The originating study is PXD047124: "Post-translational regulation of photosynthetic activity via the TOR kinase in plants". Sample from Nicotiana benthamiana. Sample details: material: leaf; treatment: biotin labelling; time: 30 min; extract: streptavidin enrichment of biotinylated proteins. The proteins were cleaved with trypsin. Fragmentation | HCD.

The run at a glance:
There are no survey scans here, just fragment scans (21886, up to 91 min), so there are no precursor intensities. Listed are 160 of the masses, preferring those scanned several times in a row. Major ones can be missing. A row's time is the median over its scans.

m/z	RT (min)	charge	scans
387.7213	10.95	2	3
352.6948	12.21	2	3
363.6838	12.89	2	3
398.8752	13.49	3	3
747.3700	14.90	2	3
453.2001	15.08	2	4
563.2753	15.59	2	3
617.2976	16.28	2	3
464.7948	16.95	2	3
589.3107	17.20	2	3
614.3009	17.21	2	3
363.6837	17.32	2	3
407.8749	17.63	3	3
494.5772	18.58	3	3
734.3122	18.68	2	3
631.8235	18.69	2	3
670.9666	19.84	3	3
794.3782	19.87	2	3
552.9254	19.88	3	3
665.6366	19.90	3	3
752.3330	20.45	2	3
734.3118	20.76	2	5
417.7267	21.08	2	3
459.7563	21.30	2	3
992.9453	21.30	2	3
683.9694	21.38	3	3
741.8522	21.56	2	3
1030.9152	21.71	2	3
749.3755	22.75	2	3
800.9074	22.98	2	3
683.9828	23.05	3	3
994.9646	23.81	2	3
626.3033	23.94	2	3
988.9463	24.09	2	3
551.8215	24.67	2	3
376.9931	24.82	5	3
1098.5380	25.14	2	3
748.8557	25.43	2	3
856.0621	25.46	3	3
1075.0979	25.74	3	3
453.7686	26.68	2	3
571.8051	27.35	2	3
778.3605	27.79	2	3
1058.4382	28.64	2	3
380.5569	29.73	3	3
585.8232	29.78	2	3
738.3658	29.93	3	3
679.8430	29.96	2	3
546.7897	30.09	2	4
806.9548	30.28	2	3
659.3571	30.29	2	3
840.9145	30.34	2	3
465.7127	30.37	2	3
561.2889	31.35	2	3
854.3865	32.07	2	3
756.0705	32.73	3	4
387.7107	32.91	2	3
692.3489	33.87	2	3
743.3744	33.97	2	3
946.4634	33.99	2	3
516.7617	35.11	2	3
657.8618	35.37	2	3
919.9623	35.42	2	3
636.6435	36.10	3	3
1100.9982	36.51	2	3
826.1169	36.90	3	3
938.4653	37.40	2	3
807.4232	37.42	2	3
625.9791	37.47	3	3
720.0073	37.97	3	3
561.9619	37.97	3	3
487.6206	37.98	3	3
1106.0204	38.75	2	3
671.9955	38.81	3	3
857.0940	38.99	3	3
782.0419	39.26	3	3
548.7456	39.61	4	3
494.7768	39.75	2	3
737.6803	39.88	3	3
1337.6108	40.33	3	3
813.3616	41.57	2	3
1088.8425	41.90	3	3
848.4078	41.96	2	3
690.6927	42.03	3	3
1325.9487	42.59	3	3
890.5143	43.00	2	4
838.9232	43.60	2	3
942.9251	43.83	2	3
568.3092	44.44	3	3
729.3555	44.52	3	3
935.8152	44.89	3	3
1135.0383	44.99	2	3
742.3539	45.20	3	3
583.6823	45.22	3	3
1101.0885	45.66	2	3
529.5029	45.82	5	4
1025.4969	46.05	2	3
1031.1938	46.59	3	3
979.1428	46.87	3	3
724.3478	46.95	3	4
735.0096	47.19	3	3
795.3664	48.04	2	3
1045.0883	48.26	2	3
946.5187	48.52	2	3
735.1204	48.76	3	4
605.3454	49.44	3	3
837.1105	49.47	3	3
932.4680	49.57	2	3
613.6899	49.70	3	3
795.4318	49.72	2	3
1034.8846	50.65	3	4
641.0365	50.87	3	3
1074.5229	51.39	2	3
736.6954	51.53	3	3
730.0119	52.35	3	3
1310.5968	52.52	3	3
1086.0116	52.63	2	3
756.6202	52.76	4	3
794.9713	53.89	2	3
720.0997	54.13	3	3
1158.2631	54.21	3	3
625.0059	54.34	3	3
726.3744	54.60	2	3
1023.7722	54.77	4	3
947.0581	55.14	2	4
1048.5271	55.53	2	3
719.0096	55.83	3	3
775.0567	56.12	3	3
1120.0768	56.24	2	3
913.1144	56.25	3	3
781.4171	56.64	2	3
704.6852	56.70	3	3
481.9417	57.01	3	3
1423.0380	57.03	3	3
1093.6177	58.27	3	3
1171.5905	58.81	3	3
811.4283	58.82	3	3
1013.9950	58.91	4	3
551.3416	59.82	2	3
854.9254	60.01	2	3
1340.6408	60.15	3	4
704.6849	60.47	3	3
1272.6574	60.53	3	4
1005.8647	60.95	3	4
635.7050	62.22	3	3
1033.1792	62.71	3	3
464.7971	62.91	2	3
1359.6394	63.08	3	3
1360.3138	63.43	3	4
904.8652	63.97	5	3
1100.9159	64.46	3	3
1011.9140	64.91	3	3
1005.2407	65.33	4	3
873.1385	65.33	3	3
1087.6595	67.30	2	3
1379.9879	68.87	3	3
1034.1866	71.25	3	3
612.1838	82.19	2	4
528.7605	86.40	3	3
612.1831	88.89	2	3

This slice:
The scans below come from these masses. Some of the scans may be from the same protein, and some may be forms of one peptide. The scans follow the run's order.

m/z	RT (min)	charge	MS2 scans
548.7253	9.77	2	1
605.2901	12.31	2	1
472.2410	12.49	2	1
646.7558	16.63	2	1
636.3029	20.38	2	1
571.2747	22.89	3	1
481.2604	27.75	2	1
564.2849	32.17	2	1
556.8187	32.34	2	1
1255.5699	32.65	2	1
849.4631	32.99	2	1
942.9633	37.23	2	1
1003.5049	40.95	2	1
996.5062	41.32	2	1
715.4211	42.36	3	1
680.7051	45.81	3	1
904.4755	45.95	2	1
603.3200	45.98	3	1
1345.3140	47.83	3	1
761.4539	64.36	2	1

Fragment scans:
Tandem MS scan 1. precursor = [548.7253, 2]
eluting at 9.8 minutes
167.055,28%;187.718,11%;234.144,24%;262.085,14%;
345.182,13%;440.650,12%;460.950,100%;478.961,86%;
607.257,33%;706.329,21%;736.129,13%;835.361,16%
Peak assignments: 234.144 y2 +SK, 607.257 y5 +DEE, 706.329 y6 +V, 835.361 y7 +E, 262.085 b2 +M(ox)N
Possible peptides: {"M(ox)NEVDEESK": "99%"}
Source protein: Stromal 70 kDa heat shock-related protein, chloroplastic (LOC104225008, A0A1U7W8V2, Nicotiana sylvestris)

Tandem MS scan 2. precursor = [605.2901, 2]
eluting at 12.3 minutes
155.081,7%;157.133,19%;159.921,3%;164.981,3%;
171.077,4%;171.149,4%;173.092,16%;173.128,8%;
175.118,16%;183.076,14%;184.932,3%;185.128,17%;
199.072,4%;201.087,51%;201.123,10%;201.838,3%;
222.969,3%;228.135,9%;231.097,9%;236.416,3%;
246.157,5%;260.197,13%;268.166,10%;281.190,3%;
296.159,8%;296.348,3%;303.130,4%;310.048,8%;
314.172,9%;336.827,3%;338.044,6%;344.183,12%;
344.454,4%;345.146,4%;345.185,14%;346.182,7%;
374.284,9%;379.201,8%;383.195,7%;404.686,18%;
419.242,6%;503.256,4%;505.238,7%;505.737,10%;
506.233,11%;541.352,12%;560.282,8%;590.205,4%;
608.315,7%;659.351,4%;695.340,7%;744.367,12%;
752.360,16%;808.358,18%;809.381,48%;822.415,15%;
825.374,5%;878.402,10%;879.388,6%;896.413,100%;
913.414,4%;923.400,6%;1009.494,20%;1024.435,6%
Peak assignments: 379.201 y3 +TMK, 695.340 y6 +STQ, 752.360 y7 +G, 809.381 y8 +G, 896.413 y9 +S, 1009.494 y10 +I, 201.087 b2 +EA, 314.172 b3 +I, 878.402 y9-H2O, 879.388 y9-NH3, 183.076 b2-H2O, 296.159 b3-H2O, 383.195 b4-H2O, 173.092 a2, 157.133 internal AI-CO, 173.128 internal IS-CO, 185.128 internal AI, 201.123 internal IS, 303.130 internal GGST
Possible peptides: {"EAISGGSTQTMK": "99%"}
Source protein: Stromal 70 kDa heat shock-related protein, chloroplastic (LOC104225008, A0A1U7W8V2, Nicotiana sylvestris)

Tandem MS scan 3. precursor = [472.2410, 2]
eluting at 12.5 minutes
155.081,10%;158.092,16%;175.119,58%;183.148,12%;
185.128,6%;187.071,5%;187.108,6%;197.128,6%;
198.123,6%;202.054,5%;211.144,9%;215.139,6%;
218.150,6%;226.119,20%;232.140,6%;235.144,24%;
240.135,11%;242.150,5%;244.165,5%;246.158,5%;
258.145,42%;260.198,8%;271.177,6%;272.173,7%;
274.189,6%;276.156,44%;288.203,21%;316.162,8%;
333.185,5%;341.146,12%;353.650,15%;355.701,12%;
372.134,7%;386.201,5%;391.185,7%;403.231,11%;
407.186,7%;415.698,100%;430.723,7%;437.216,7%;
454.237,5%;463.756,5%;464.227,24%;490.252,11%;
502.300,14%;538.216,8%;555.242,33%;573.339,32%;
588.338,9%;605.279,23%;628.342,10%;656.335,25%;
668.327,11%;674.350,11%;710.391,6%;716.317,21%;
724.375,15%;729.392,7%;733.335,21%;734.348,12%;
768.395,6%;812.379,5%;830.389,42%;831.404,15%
Peak assignments: 276.156 y2 +EK, 391.185 y3 +D, 490.252 y4 +V, 605.279 y5 +D, 733.335 y6 +Q, 830.389 y7 +P, 415.698 y7++, 211.144 b2 +LP, 454.237 b4 +QD, 668.327 b6 +VD, 258.145 y2-H2O, 716.317 y6-NH3, 812.379 y7-H2O, 407.186 y7-NH3++, 183.148 a2, 341.146 internal PQD, 555.242 internal PQDVD
Possible peptides: {"LPQDVDEK": "99%"}
Source protein: a variant or close relative of PDR-type ACB transporter (NbPDR2a, A0A0H5AWB5, Nicotiana benthamiana)

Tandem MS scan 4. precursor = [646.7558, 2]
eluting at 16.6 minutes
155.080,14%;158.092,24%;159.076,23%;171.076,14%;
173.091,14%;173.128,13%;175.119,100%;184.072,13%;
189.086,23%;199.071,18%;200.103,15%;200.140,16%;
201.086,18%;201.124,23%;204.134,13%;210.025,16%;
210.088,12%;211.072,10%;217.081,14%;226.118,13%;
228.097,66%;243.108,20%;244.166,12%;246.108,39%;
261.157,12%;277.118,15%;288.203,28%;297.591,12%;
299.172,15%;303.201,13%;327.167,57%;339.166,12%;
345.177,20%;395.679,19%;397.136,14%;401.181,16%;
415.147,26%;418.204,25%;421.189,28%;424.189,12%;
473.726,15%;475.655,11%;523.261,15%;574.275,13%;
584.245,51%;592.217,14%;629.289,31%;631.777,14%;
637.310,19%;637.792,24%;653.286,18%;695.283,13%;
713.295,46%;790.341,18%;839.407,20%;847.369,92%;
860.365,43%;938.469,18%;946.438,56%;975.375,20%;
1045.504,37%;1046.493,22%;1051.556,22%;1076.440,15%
Peak assignments: 261.157 y2 +NK, 421.189 y3 +C(cam), 584.245 y4 +Y, 713.295 y5 +E, 860.365 y6 +F, 1076.440 y8 +TD, 217.081 b2 +ES, 695.283 y5-H2O, 199.071 b2-H2O, 415.147 b4-H2O, 189.086 a2
Possible peptides: {"ESTDFEYC(cam)NK": "99%"}
Source protein: Phosphatidylglycerol/phosphatidylinositol transfer protein DDB_G0282179 isoform X1 (LOC104210839, A0A1U7UPR6, Nicotiana sylvestris)

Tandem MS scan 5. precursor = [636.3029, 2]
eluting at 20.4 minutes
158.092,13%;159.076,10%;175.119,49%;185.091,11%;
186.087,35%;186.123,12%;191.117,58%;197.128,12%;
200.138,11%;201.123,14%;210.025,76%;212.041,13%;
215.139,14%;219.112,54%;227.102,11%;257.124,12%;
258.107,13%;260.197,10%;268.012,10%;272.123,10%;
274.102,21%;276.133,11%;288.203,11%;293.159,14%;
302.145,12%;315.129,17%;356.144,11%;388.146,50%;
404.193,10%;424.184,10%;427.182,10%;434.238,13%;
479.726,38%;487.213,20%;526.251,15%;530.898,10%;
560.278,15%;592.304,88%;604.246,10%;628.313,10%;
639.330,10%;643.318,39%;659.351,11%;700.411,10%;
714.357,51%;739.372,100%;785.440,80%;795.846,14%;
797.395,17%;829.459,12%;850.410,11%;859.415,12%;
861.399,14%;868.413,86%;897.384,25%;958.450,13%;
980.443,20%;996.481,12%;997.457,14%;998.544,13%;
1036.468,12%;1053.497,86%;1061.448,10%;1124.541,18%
Peak assignments: 175.119 y1 +R, 434.238 y4 +TTG, 592.304 y6 +GT, 739.372 y7 +F, 868.413 y8 +E, 996.481 y9 +Q, 1053.497 y10 +G, 1124.541 y11 +A, 219.112 b2 +FA, 276.133 b3 +G, 404.193 b4 +Q, 158.092 y1-NH3, 850.410 y8-H2O, 1036.468 y10-NH3, 191.117 a2, 159.076 internal GT, 186.087 internal GQ, 257.124 internal AGQ, 258.107 internal QE, 315.129 internal GQE
Possible peptides: {"FAGQEFGTTTGR": "99%"}
Source protein: Adenylosuccinate synthetase, chloroplastic (LOC104233451, A0A1U7XDW7, Nicotiana sylvestris)

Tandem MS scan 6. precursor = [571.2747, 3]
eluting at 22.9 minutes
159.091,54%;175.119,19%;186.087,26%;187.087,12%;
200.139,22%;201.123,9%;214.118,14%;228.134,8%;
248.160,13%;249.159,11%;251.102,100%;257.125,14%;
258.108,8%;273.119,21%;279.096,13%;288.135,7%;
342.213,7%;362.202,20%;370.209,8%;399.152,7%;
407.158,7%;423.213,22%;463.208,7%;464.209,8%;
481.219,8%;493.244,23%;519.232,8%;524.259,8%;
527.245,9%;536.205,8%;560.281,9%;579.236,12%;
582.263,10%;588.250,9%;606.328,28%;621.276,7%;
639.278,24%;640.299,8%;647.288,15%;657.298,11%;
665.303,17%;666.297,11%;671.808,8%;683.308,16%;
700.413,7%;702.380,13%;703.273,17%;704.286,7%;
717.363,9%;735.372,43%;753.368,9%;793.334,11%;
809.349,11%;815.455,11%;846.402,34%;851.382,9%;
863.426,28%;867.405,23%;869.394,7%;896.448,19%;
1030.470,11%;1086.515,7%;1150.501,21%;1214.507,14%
Peak assignments: 588.250 y4, 703.273 y5 +D, 1214.507 y10, 671.808 y11++ +K, 257.125 b3 +AAN, 370.209 b4 +I, 896.448 b9, 639.278 y5-CH4SO, 1150.501 y10-CH4SO, 342.213 a4
Possible peptides: {"AANIKPDADIDM(ox)FM(ox)K": "90%"}
Source protein: PDR-type ACB transporter (NbPDR2a, A0A0H5AWB5, Nicotiana benthamiana)
Probable second peptide in the scan: DYQELMNTK [z=2] - 248.160 y2, 279.096 b2, 362.202 y3, 407.158 b3, 493.244 y4, 606.328 y5, 735.372 y6, 863.426 y7

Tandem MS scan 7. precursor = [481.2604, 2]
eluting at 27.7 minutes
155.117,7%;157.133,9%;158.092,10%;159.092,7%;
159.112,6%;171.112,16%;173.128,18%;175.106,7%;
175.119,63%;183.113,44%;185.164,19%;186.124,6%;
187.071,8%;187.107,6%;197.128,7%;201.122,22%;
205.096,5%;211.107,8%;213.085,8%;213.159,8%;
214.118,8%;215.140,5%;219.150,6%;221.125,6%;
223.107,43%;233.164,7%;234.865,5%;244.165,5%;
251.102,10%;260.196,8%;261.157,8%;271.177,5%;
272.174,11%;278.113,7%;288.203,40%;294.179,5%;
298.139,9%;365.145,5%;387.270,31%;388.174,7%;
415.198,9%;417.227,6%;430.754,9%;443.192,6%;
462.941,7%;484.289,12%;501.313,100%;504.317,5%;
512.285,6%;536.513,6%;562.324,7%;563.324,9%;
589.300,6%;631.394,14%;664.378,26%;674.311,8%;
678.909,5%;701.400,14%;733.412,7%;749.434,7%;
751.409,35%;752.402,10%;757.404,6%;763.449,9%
Peak assignments: 175.119 y1 +R, 288.203 y2 +I, 387.270 y3 +V, 501.313 y4 +N, 664.378 y5 +Y, 751.409 y6 +S, 211.107 b2 +(pyro)-QV, 298.139 b3 +S, 674.311 b6 +YNV, 158.092 y1-NH3, 271.177 y2-NH3, 484.289 y4-NH3, 417.227 y7-NH3++, 443.192 b4-H2O, 183.113 a2, 159.112 internal VS-CO, 185.164 internal VI-CO, 186.124 internal NV-CO, 187.107 internal VS, 213.159 internal VI, 214.118 internal NV, 223.107 internal SY-CO, 251.102 internal SY, 278.113 internal YN, 365.145 internal SYN
Possible peptides: {"(pyro)-QVSYNVIR": "99%"}
Source protein: Stromal 70 kDa heat shock-related protein, chloroplastic (LOC104225008, A0A1U7W8V2, Nicotiana sylvestris)

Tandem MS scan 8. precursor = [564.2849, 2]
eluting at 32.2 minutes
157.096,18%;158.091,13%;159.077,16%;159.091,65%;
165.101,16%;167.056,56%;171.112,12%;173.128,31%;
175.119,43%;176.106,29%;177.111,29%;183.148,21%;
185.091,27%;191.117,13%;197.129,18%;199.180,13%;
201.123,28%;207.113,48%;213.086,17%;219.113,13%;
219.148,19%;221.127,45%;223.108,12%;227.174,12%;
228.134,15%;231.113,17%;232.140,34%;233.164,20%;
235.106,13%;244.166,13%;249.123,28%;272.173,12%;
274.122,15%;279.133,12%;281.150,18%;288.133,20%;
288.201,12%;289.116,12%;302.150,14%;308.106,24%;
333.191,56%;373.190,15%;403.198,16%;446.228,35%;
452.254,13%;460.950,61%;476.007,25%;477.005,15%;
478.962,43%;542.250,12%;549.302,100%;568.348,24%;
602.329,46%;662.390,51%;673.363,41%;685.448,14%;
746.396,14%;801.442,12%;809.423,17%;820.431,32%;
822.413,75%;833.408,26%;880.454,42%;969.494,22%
Peak assignments: 452.254 y4, 549.302 y5 +P, 662.390 y6 +L, 822.413 y7 +C(cam), 969.494 y8 +F, 159.077 b2 +AS, 201.123 y2-NH3, 403.198 y7-NH3++, 288.133 b3-H2O
Possible peptides: {"ASFC(cam)LPSFAK": "90%"}
Source protein: Spermidine synthase (O48660, Nicotiana sylvestris)

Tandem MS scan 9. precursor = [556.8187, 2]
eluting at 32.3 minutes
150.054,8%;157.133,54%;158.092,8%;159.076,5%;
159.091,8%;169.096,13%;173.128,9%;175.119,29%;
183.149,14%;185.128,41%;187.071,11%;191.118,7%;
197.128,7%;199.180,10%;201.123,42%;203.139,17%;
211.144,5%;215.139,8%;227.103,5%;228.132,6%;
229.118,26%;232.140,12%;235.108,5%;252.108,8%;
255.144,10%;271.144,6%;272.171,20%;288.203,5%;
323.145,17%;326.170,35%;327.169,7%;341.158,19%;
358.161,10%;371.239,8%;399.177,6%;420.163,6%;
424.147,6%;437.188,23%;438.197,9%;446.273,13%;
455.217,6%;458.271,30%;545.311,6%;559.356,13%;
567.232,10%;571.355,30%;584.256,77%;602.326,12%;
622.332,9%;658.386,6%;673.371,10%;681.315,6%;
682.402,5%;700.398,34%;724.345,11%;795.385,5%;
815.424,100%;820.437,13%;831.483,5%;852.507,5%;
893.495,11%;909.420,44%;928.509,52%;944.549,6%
Peak assignments: 175.119 y1 +R, 272.171 y2 +P, 371.239 y3 +V, 458.271 y4 +S, 571.355 y5 +L, 700.398 y6 +E, 815.424 y7 +D, 928.509 y8 +I, 185.128 b2 +AL, 158.092 y1-NH3, 255.144 y2-NH3, 157.133 a2, 358.161 internal IDE
Possible peptides: {"ALIDELSVPR": "99%"}
Source protein: PDR-type ACB transporter (NbPDR2a, A0A0H5AWB5, Nicotiana benthamiana)

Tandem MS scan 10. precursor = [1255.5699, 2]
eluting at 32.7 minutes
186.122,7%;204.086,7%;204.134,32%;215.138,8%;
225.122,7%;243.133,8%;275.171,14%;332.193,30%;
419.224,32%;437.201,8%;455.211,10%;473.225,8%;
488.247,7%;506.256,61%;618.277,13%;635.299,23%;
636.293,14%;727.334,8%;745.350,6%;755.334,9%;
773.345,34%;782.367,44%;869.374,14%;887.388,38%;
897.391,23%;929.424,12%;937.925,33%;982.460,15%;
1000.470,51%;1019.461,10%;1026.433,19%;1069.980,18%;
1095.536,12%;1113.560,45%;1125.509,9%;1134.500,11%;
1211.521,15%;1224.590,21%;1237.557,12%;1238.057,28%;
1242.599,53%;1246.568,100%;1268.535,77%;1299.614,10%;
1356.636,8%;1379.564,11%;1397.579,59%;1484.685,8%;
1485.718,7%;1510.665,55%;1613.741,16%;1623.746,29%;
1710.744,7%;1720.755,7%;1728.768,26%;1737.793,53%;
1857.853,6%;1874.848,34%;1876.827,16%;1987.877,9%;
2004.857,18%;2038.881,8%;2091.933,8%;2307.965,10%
Peak assignments: 204.134 y2 +GK, 275.171 y3 +A, 332.193 y4 +G, 419.224 y5 +S, 506.256 y6 +S, 635.299 y7 +E, 782.367 y8 +F, 897.391 y9 +D, 1026.433 y10 +E, 1211.521 y12 +GQ, 1268.535 y13 +G, 1397.579 y14 +E, 1510.665 y15 +L, 1623.746 y16 +L, 1737.793 y17 +N, 1874.848 y18 +H, 937.925 y18++, 1019.461 y19++ +Y, 1069.980 y20++ +T, 1134.500 y21++ +E, 243.133 b2 +EI, 473.225 b4 +ET, 636.293 b5 +Y, 773.345 b6 +H, 887.388 b7 +N, 1000.470 b8 +L, 1113.560 b9 +L, 1242.599 b10 +E, 1299.614 b11 +G, 1356.636 b12 +G, 1484.685 b13 +Q, 1613.741 b14 +E, 1728.768 b15 +D, 186.122 y2-H2O, 488.247 y6-H2O, 1379.564 y14-H2O, 1720.755 y17-NH3, 1125.509 y21-H2O++, 225.122 b2-H2O, 455.211 b4-H2O, 618.277 b5-H2O, 755.334 b6-H2O, 869.374 b7-H2O, 982.460 b8-H2O, 1095.536 b9-H2O, 1224.590 b10-H2O, 1710.744 b15-H2O, 929.424 b16-H2O++, 215.138 a2, 745.350 a6, 1246.568 precursor-H2O++
Possible peptides: {"EIETYHNLLEGGQEDFESSGAGK": "99%"}
Source protein: Keratin, type I cytoskeletal 9 (KRT9, P35527, Homo sapiens) (or a close relative), a common contaminant

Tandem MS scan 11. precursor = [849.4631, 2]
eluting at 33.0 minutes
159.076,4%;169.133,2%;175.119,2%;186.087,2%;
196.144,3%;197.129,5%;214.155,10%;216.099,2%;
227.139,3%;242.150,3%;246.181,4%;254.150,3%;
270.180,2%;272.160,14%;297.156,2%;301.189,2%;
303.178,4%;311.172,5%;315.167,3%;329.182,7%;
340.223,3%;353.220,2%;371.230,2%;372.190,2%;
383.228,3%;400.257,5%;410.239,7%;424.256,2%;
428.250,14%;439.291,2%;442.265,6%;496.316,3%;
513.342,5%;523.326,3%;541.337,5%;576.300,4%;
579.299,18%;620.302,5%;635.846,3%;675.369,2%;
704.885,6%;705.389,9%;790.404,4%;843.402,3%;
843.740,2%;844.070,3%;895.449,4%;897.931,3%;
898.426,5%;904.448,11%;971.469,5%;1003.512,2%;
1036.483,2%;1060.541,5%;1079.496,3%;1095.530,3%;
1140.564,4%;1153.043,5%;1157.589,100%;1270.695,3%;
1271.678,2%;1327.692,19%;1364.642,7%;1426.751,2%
Peak assignments: 175.119 y1 +R, 303.178 y2 +Q, 620.302 y5 +STE, 790.404 y7 +GL, 904.448 y8 +N, 1003.512 y9 +V, 1060.541 y10 +G, 1157.589 y11 +P, 579.299 y11++, 635.846 y12++ +L, 1327.692 y13 +G, 1426.751 y14 +V, 159.076 b2 +SA, 272.160 b3 +L, 371.230 b4 +V, 428.250 b5 +G, 541.337 b6 +L, 1140.564 y11-NH3, 704.885 y14-H2O++, 254.150 b3-H2O, 353.220 b4-H2O, 410.239 b5-H2O, 523.326 b6-H2O, 400.257 a5, 513.342 a6, 270.180 internal LVG, 372.190 internal NGLS, 705.389 y14-H2O++ M+1
Possible peptides: {"SALVGLPGVNGLSTEQR": "99%"}
Source protein: PDR-type ACB transporter (NbPDR2a, A0A0H5AWB5, Nicotiana benthamiana)

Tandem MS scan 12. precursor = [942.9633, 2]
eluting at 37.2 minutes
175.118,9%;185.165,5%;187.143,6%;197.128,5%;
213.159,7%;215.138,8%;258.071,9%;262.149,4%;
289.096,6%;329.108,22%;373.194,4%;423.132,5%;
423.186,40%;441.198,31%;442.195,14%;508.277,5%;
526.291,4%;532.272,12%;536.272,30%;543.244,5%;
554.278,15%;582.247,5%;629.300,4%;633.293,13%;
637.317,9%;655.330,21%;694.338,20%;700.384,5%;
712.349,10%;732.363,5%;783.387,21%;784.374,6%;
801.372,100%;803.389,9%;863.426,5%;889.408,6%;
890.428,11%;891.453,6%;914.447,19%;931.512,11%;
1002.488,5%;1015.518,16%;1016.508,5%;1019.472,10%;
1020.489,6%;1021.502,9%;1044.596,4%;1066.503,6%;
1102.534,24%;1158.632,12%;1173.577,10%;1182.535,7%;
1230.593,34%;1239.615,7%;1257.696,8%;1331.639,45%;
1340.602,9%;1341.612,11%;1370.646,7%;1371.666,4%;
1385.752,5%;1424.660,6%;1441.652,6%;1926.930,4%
Peak assignments: 175.118 y1 +R, 532.272 y4 +EVE, 801.372 y7 +PGD, 914.447 y8 +L, 1102.534 y10 +ST, 1173.577 y11 +A, 1230.593 y12 +G, 1331.639 y13 +T, 441.198 b4, 554.278 b5 +I, 655.330 b6 +T, 712.349 b7 +G, 783.387 b8 +A, 423.186 b4-H2O, 536.272 b5-H2O, 637.317 b6-H2O, 694.338 b7-H2O, 187.143 internal IT-CO, 197.128 internal IT-H2O, 215.138 internal IT
Possible peptides: {"(pyro)-QDITITGASTLPGDEVER": "99%"}
Source protein: Stromal 70 kDa heat shock-related protein, chloroplastic (LOC104225008, A0A1U7W8V2, Nicotiana sylvestris)

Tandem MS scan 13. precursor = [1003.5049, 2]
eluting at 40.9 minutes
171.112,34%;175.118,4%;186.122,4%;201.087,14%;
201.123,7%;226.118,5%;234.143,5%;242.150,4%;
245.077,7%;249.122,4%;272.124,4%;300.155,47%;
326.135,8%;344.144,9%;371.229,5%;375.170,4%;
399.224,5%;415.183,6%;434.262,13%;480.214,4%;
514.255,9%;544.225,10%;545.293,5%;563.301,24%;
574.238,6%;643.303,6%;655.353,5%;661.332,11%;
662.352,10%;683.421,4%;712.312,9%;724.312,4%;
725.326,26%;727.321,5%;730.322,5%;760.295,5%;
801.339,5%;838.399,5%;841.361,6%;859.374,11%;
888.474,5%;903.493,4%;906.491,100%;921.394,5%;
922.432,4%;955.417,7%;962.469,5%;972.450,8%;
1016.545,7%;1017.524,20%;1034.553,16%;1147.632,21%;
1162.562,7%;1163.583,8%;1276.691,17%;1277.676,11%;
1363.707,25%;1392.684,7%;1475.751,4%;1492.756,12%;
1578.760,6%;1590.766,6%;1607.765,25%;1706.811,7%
Peak assignments: 234.143 y2 +SK, 434.262 y4 +SL, 563.301 y5 +E, 906.491 y8 +PFV, 1034.553 y9 +Q, 1147.632 y10 +L, 1276.691 y11 +E, 1363.707 y12 +S, 1492.756 y13 +E, 1607.765 y14 +D, 171.112 b2 +VA, 300.155 b3 +E, 399.224 b4 +V, 514.255 b5 +D, 643.303 b6 +E, 730.322 b7 +S, 859.374 b8 +E, 972.450 b9 +L, 545.293 y5-H2O, 888.474 y8-H2O, 1016.545 y9-H2O, 1017.524 y9-NH3, 1475.751 y13-NH3, 1590.766 y14-NH3, 712.312 b7-H2O, 841.361 b8-H2O, 371.229 a4, 201.087 internal AE, 201.123 internal SL, 226.118 internal QP, 242.150 internal LQ, 245.077 internal DE, 326.135 internal EVD-H2O, 344.144 internal EVD, 415.183 internal AEVD
Possible peptides: {"VAEVDESELQPFVESLSK": "99%"}
Source protein: Delta-1-pyrroline-5-carboxylate dehydrogenase 12A1, mitochondrial (LOC104221295, A0A1U7W7J9, Nicotiana sylvestris)

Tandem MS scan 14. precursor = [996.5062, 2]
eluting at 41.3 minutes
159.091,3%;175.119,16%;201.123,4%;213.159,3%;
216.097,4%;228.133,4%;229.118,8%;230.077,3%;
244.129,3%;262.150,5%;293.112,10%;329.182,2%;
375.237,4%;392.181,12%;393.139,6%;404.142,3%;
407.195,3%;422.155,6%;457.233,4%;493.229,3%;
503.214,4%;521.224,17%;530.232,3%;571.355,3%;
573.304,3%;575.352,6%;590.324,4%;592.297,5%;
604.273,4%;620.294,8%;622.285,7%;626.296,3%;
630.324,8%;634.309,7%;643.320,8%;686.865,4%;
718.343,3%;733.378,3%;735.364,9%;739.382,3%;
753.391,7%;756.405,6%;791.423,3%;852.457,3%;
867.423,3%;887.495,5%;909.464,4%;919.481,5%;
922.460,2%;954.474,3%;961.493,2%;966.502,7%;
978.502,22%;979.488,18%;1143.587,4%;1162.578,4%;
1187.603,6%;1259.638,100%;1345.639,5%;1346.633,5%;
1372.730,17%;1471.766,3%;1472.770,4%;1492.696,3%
Peak assignments: 175.119 y1 +R, 375.237 y3 +SI, 575.352 y5 +IS, 791.423 y7 +TD, 919.481 y8 +Q, 1162.578 y10 +GW, 1259.638 y11 +P, 630.324 y11++, 1372.730 y12 +L, 686.865 y12++, 229.118 b2 +VE, 392.181 b3 +Y, 521.224 b4 +E, 620.294 b5 +V, 733.378 b6 +L, 503.214 b4-H2O, 201.123 a2, 493.229 a4, 592.297 a5, 213.159 internal VL, 293.112 internal EY, 404.142 internal EYE-H2O, 422.155 internal EYE, 159.091 imm. W
Possible peptides: {"VEYEVLPGWQTDISSIR": "99%"}
Source protein: Adenylosuccinate synthetase, chloroplastic (LOC104233451, A0A1U7XDW7, Nicotiana sylvestris)

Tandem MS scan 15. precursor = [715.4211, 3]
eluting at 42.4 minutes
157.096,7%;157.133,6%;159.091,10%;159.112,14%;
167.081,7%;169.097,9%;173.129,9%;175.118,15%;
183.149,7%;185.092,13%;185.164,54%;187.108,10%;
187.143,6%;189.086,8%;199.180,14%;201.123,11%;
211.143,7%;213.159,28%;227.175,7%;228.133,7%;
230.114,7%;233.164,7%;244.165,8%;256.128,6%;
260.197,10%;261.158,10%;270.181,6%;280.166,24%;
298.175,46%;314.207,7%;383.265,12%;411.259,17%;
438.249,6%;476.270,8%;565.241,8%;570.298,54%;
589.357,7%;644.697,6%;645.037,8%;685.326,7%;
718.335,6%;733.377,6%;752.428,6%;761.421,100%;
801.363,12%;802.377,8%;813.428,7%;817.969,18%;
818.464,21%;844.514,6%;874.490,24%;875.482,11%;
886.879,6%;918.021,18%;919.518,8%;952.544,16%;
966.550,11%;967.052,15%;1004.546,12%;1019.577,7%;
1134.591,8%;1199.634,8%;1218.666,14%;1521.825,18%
Peak assignments: 175.118 y1 +R, 570.298 y5, 685.326 y6 +D, 813.428 y7 +K, 1521.825 y14, 761.421 y14++, 817.969 y15++ +I, 918.021 y17++ +SI, 966.550 y18++ +P, 644.697 y18+++, 213.159 b2 +VL, 185.164 a2, 157.096 internal PS-CO, 167.081 internal PS-H2O, 173.129 internal SI-CO, 183.149 internal LP-CO, 185.092 internal PS, 199.180 internal II-CO, 201.123 internal SI, 211.143 internal LP, 227.175 internal II, 280.166 internal LPS-H2O, 298.175 internal LPS, 314.207 internal SII, 411.259 internal LPSI, 645.037 y18+++ M+1, 818.464 y15++ M+1, 967.052 y18++ M+1
Possible peptides: {"VLPSIIPILSQGLKDPNPSR": "90%"}
Source protein: Translational activator GCN1 isoform X1 (LOC104225374, A0A1U7WMG3, Nicotiana sylvestris)

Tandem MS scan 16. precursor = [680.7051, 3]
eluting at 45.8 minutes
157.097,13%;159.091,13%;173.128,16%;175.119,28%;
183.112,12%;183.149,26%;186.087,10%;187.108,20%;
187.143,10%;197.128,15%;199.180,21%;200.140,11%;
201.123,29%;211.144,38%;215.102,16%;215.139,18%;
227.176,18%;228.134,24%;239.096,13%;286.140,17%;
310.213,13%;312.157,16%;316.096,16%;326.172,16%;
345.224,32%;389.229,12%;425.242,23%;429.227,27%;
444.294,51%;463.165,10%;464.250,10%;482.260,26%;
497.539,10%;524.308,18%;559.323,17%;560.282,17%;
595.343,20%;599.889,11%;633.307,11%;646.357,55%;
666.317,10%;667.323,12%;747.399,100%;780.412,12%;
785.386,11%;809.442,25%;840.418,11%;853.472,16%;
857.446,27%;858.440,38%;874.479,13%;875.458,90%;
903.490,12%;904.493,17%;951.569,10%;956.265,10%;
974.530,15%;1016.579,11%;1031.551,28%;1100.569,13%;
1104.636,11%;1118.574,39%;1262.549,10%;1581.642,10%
Peak assignments: 175.119 y1 +R, 345.224 y3 +GI, 444.294 y4 +V, 559.323 y5 +D, 646.357 y6 +S, 747.399 y7 +T, 875.458 y8 +Q, 974.530 y9 +V, 1031.551 y10 +G, 1118.574 y11 +S, 215.102 b2 +VD, 312.157 b3 +P, 425.242 b4 +L, 524.308 b5 +V, 809.442 b8 +GDL, 857.446 y8-H2O, 858.440 y8-NH3, 429.227 y8-H2O++, 1100.569 y11-H2O, 904.493 y18-H2O++, 187.108 a2, 157.097 internal VG, 173.128 internal LS-CO, 183.112 internal LS-H2O, 183.149 internal PL-CO, 199.180 internal LL-CO, 200.140 internal VQ-CO, 201.123 internal LS, 211.144 internal PL, 227.176 internal LL, 228.134 internal VQ, 286.140 internal GDL, 310.213 internal PLV, 326.172 internal DPL, 482.260 internal PLVGD, 595.343 internal PLVGDL
Possible peptides: {"VDPLVGDLLSGVQTSDVGIR": "99%"}
Source protein: Translational activator GCN1 isoform X1 (LOC104225374, A0A1U7WMG3, Nicotiana sylvestris)

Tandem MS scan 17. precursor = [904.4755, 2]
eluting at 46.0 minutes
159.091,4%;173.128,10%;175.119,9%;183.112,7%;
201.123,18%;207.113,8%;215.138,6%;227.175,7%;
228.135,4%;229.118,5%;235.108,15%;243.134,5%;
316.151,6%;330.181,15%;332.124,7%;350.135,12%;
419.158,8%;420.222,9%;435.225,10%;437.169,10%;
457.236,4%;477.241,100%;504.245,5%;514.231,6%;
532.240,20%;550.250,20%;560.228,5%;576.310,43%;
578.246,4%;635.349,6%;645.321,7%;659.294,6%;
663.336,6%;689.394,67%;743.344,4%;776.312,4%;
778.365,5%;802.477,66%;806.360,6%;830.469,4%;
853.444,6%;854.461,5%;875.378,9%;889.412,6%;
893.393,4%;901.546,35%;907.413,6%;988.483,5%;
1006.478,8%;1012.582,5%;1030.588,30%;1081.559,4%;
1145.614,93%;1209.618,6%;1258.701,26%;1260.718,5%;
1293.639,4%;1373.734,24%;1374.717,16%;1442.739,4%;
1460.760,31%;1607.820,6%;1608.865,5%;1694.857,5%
Peak assignments: 175.119 y1 +R, 420.222 y4 +GST, 477.241 y5 +G, 576.310 y6 +V, 689.394 y7 +L, 802.477 y8 +I, 901.546 y9 +V, 1030.588 y10 +E, 1145.614 y11 +D, 1258.701 y12 +I, 1373.734 y13 +D, 1460.760 y14 +S, 1607.820 y15 +F, 1694.857 y16 +S, 201.123 b2 +LS, 435.225 b4 +FS, 550.250 b5 +D, 663.336 b6 +I, 778.365 b7 +D, 1006.478 b9 +EV, 1012.582 y10-H2O, 1442.739 y14-H2O, 183.112 b2-H2O, 330.181 b3-H2O, 532.240 b5-H2O, 645.321 b6-H2O, 173.128 a2, 207.113 internal SF-CO, 227.175 internal IL, 229.118 internal DI, 235.108 internal SF, 316.151 internal SDI, 332.124 internal FSD-H2O, 350.135 internal FSD, 437.169 internal SFSD
Possible peptides: {"LSFSDIDEVILVGGSTR": "99%"}
Source protein: Stromal 70 kDa heat shock-related protein, chloroplastic (LOC104225008, A0A1U7W8V2, Nicotiana sylvestris)

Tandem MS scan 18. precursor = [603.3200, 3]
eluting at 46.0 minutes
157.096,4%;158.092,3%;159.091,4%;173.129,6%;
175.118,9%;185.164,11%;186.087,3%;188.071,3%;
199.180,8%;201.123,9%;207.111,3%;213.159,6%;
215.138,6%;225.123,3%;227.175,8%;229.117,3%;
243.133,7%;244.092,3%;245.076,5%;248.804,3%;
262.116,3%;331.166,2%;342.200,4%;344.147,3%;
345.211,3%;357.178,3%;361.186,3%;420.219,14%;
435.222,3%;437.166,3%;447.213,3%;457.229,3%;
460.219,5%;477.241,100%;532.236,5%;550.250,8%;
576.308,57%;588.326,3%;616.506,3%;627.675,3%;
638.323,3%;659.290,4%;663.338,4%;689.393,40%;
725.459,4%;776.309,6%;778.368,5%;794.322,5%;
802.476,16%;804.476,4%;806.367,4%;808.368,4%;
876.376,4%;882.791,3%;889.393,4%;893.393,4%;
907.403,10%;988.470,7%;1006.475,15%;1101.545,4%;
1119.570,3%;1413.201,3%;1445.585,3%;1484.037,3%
Same neutral mass as scan 17, at another charge and at about the same time. The peaks in common include that scan's b7, b9, y1, y4, y5, y6, y7 and y8.
Peak assignments: 175.118 y1 +R, 420.219 y4 +GST, 477.241 y5 +G, 576.308 y6 +V, 689.393 y7 +L, 802.476 y8 +I, 201.123 b2 +LS, 435.222 b4 +FS, 550.250 b5 +D, 663.338 b6 +I, 778.368 b7 +D, 907.403 b8 +E, 1006.475 b9 +V, 158.092 y1-NH3, 460.219 y5-NH3, 532.236 b5-H2O, 889.393 b8-H2O, 1101.545 b10-H2O, 173.129 a2, 157.096 internal VG, 185.164 internal VI-CO, 199.180 internal IL-CO, 213.159 internal VI, 227.175 internal IL, 229.117 internal DI, 245.076 internal DE, 342.200 internal EVI, 344.147 internal DID, 437.166 internal SFSD, 457.229 internal IDEV
Possible peptides: {"LSFSDIDEVILVGGSTR": "99%"}
Source protein: Stromal 70 kDa heat shock-related protein, chloroplastic (LOC104225008, A0A1U7W8V2, Nicotiana sylvestris)

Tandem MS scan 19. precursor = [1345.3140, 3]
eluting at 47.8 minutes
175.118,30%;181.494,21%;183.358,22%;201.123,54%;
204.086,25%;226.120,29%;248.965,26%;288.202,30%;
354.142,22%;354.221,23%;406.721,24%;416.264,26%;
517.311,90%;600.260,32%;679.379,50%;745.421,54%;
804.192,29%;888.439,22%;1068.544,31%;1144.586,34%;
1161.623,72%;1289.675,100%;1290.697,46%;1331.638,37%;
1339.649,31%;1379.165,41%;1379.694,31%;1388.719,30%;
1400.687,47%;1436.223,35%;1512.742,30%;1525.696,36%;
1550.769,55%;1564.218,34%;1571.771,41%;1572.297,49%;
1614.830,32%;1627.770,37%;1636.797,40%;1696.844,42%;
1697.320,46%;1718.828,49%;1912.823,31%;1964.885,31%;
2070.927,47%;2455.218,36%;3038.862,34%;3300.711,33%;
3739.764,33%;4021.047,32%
Peak assignments: 175.118 y1 +R, 288.202 y2 +L, 416.264 y3 +Q, 517.311 y4 +T, 745.421 y6 +EV, 1161.623 y10, 1289.675 y11 +Q, 1400.687 y25++, 1571.771 y28++ +TQI, 600.260 b5, 2070.927 b17, 1144.586 y10-NH3, 1512.742 y27-NH3++, 1627.770 y29-NH3++, 201.123 a2, 1339.649 precursor-NH3+++
Possible peptides: {"DIENQYETQITQIEHEVSSSGQEVQSSAK(carb)EVTQLR": "40%"}
Source protein: Keratin, type I cytoskeletal 9 (KRT9, P35527, Homo sapiens) (or a close relative), a common contaminant, if the peptide is right

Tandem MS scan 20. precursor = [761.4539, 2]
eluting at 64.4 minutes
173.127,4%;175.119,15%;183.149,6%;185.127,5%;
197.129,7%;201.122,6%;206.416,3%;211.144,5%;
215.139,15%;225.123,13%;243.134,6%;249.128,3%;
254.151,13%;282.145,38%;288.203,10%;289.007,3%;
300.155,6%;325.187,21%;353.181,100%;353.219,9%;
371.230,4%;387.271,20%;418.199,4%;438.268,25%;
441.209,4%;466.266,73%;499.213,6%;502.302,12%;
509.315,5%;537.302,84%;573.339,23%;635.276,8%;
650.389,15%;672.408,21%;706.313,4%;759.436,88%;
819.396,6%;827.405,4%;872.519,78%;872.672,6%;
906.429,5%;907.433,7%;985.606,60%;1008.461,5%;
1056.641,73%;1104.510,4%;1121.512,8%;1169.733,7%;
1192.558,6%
Peak assignments: 175.119 y1 +R, 288.203 y2 +L, 387.271 y3 +V, 502.302 y4 +D, 573.339 y5 +A, 672.408 y6 +V, 759.436 y7 +S, 872.519 y8 +L, 985.606 y9 +L, 1056.641 y10 +A, 1169.733 y11 +L, 282.145 b3 +(pyro)-QGI, 353.181 b4 +A, 466.266 b5 +L, 537.302 b6 +A, 650.389 b7 +L, 254.151 a3, 325.187 a4, 438.268 a5, 173.127 internal LS-CO, 185.127 internal IA, 201.122 internal LS, 371.230 internal LSVA
Possible peptides: {"(pyro)-QGIALALLSVADVLR": "98%"}
Source protein: Translational activator GCN1 isoform X1 (LOC104225374, A0A1U7WMG3, Nicotiana sylvestris)

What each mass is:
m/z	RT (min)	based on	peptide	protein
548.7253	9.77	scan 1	M(ox)NEVDEESK	Stromal 70 kDa heat shock-related protein, chloroplastic (A0A1U7W8V2)
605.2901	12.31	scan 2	EAISGGSTQTMK	Stromal 70 kDa heat shock-related protein, chloroplastic (A0A1U7W8V2)
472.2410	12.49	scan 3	LPQDVDEK	a variant or close relative of NbPDR2a
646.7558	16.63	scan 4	ESTDFEYC(cam)NK	Phosphatidylglycerol/phosphatidylinositol transfer protein DDB_G0282179 isoform X1 (A0A1U7UPR6)
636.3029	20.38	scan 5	FAGQEFGTTTGR	Adenylosuccinate synthetase, chloroplastic (A0A1U7XDW7)
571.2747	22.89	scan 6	AANIKPDADIDM(ox)FM(ox)K	NbPDR2a
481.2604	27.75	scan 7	(pyro)-QVSYNVIR	Stromal 70 kDa heat shock-related protein, chloroplastic (A0A1U7W8V2)
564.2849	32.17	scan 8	ASFC(cam)LPSFAK	Spermidine synthase (O48660)
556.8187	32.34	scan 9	ALIDELSVPR	NbPDR2a
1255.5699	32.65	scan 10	EIETYHNLLEGGQEDFESSGAGK	KRT9 of Homo sapiens (or a close relative), a contaminant
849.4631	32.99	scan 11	SALVGLPGVNGLSTEQR	NbPDR2a
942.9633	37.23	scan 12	(pyro)-QDITITGASTLPGDEVER	Stromal 70 kDa heat shock-related protein, chloroplastic (A0A1U7W8V2)
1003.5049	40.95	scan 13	VAEVDESELQPFVESLSK	Delta-1-pyrroline-5-carboxylate dehydrogenase 12A1, mitochondrial (A0A1U7W7J9)
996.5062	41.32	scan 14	VEYEVLPGWQTDISSIR	Adenylosuccinate synthetase, chloroplastic (A0A1U7XDW7)
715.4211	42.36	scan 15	VLPSIIPILSQGLKDPNPSR	Translational activator GCN1 isoform X1 (A0A1U7WMG3)
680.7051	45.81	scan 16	VDPLVGDLLSGVQTSDVGIR	Translational activator GCN1 isoform X1 (A0A1U7WMG3)
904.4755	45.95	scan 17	LSFSDIDEVILVGGSTR	Stromal 70 kDa heat shock-related protein, chloroplastic (A0A1U7W8V2)
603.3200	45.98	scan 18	LSFSDIDEVILVGGSTR	Stromal 70 kDa heat shock-related protein, chloroplastic (A0A1U7W8V2)
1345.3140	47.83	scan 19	DIENQYETQITQIEHEVSSSGQEVQSSAK(carb)EVTQLR (only a guess)	KRT9 of Homo sapiens (or a close relative), a contaminant, if the peptide is right
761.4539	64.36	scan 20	(pyro)-QGIALALLSVADVLR	Translational activator GCN1 isoform X1 (A0A1U7WMG3)

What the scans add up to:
- Scans 1, 2, 7, 12, 17 and 18: 5 peptides of Stromal 70 kDa heat shock-related protein, chloroplastic (LOC104225008, A0A1U7W8V2, Nicotiana sylvestris). These scans cover residues 142-158, 389-405, 557-574 and 634-645 of its 706 residues.
- Scans 3, 6, 9 and 11: 4 peptides of PDR-type ACB transporter (NbPDR2a, A0A0H5AWB5, Nicotiana benthamiana) or of its close relatives.
- Scans 5 and 14: 2 peptides of Adenylosuccinate synthetase, chloroplastic (LOC104233451, A0A1U7XDW7, Nicotiana sylvestris). These scans cover residues 371-382 and 449-465 of its 504 residues.
- Scans 15, 16 and 20: 3 peptides of Translational activator GCN1 isoform X1 (LOC104225374, A0A1U7WMG3, Nicotiana sylvestris). These scans cover residues 1210-1224, 1935-1954 and 2362-2381 of its 2648 residues.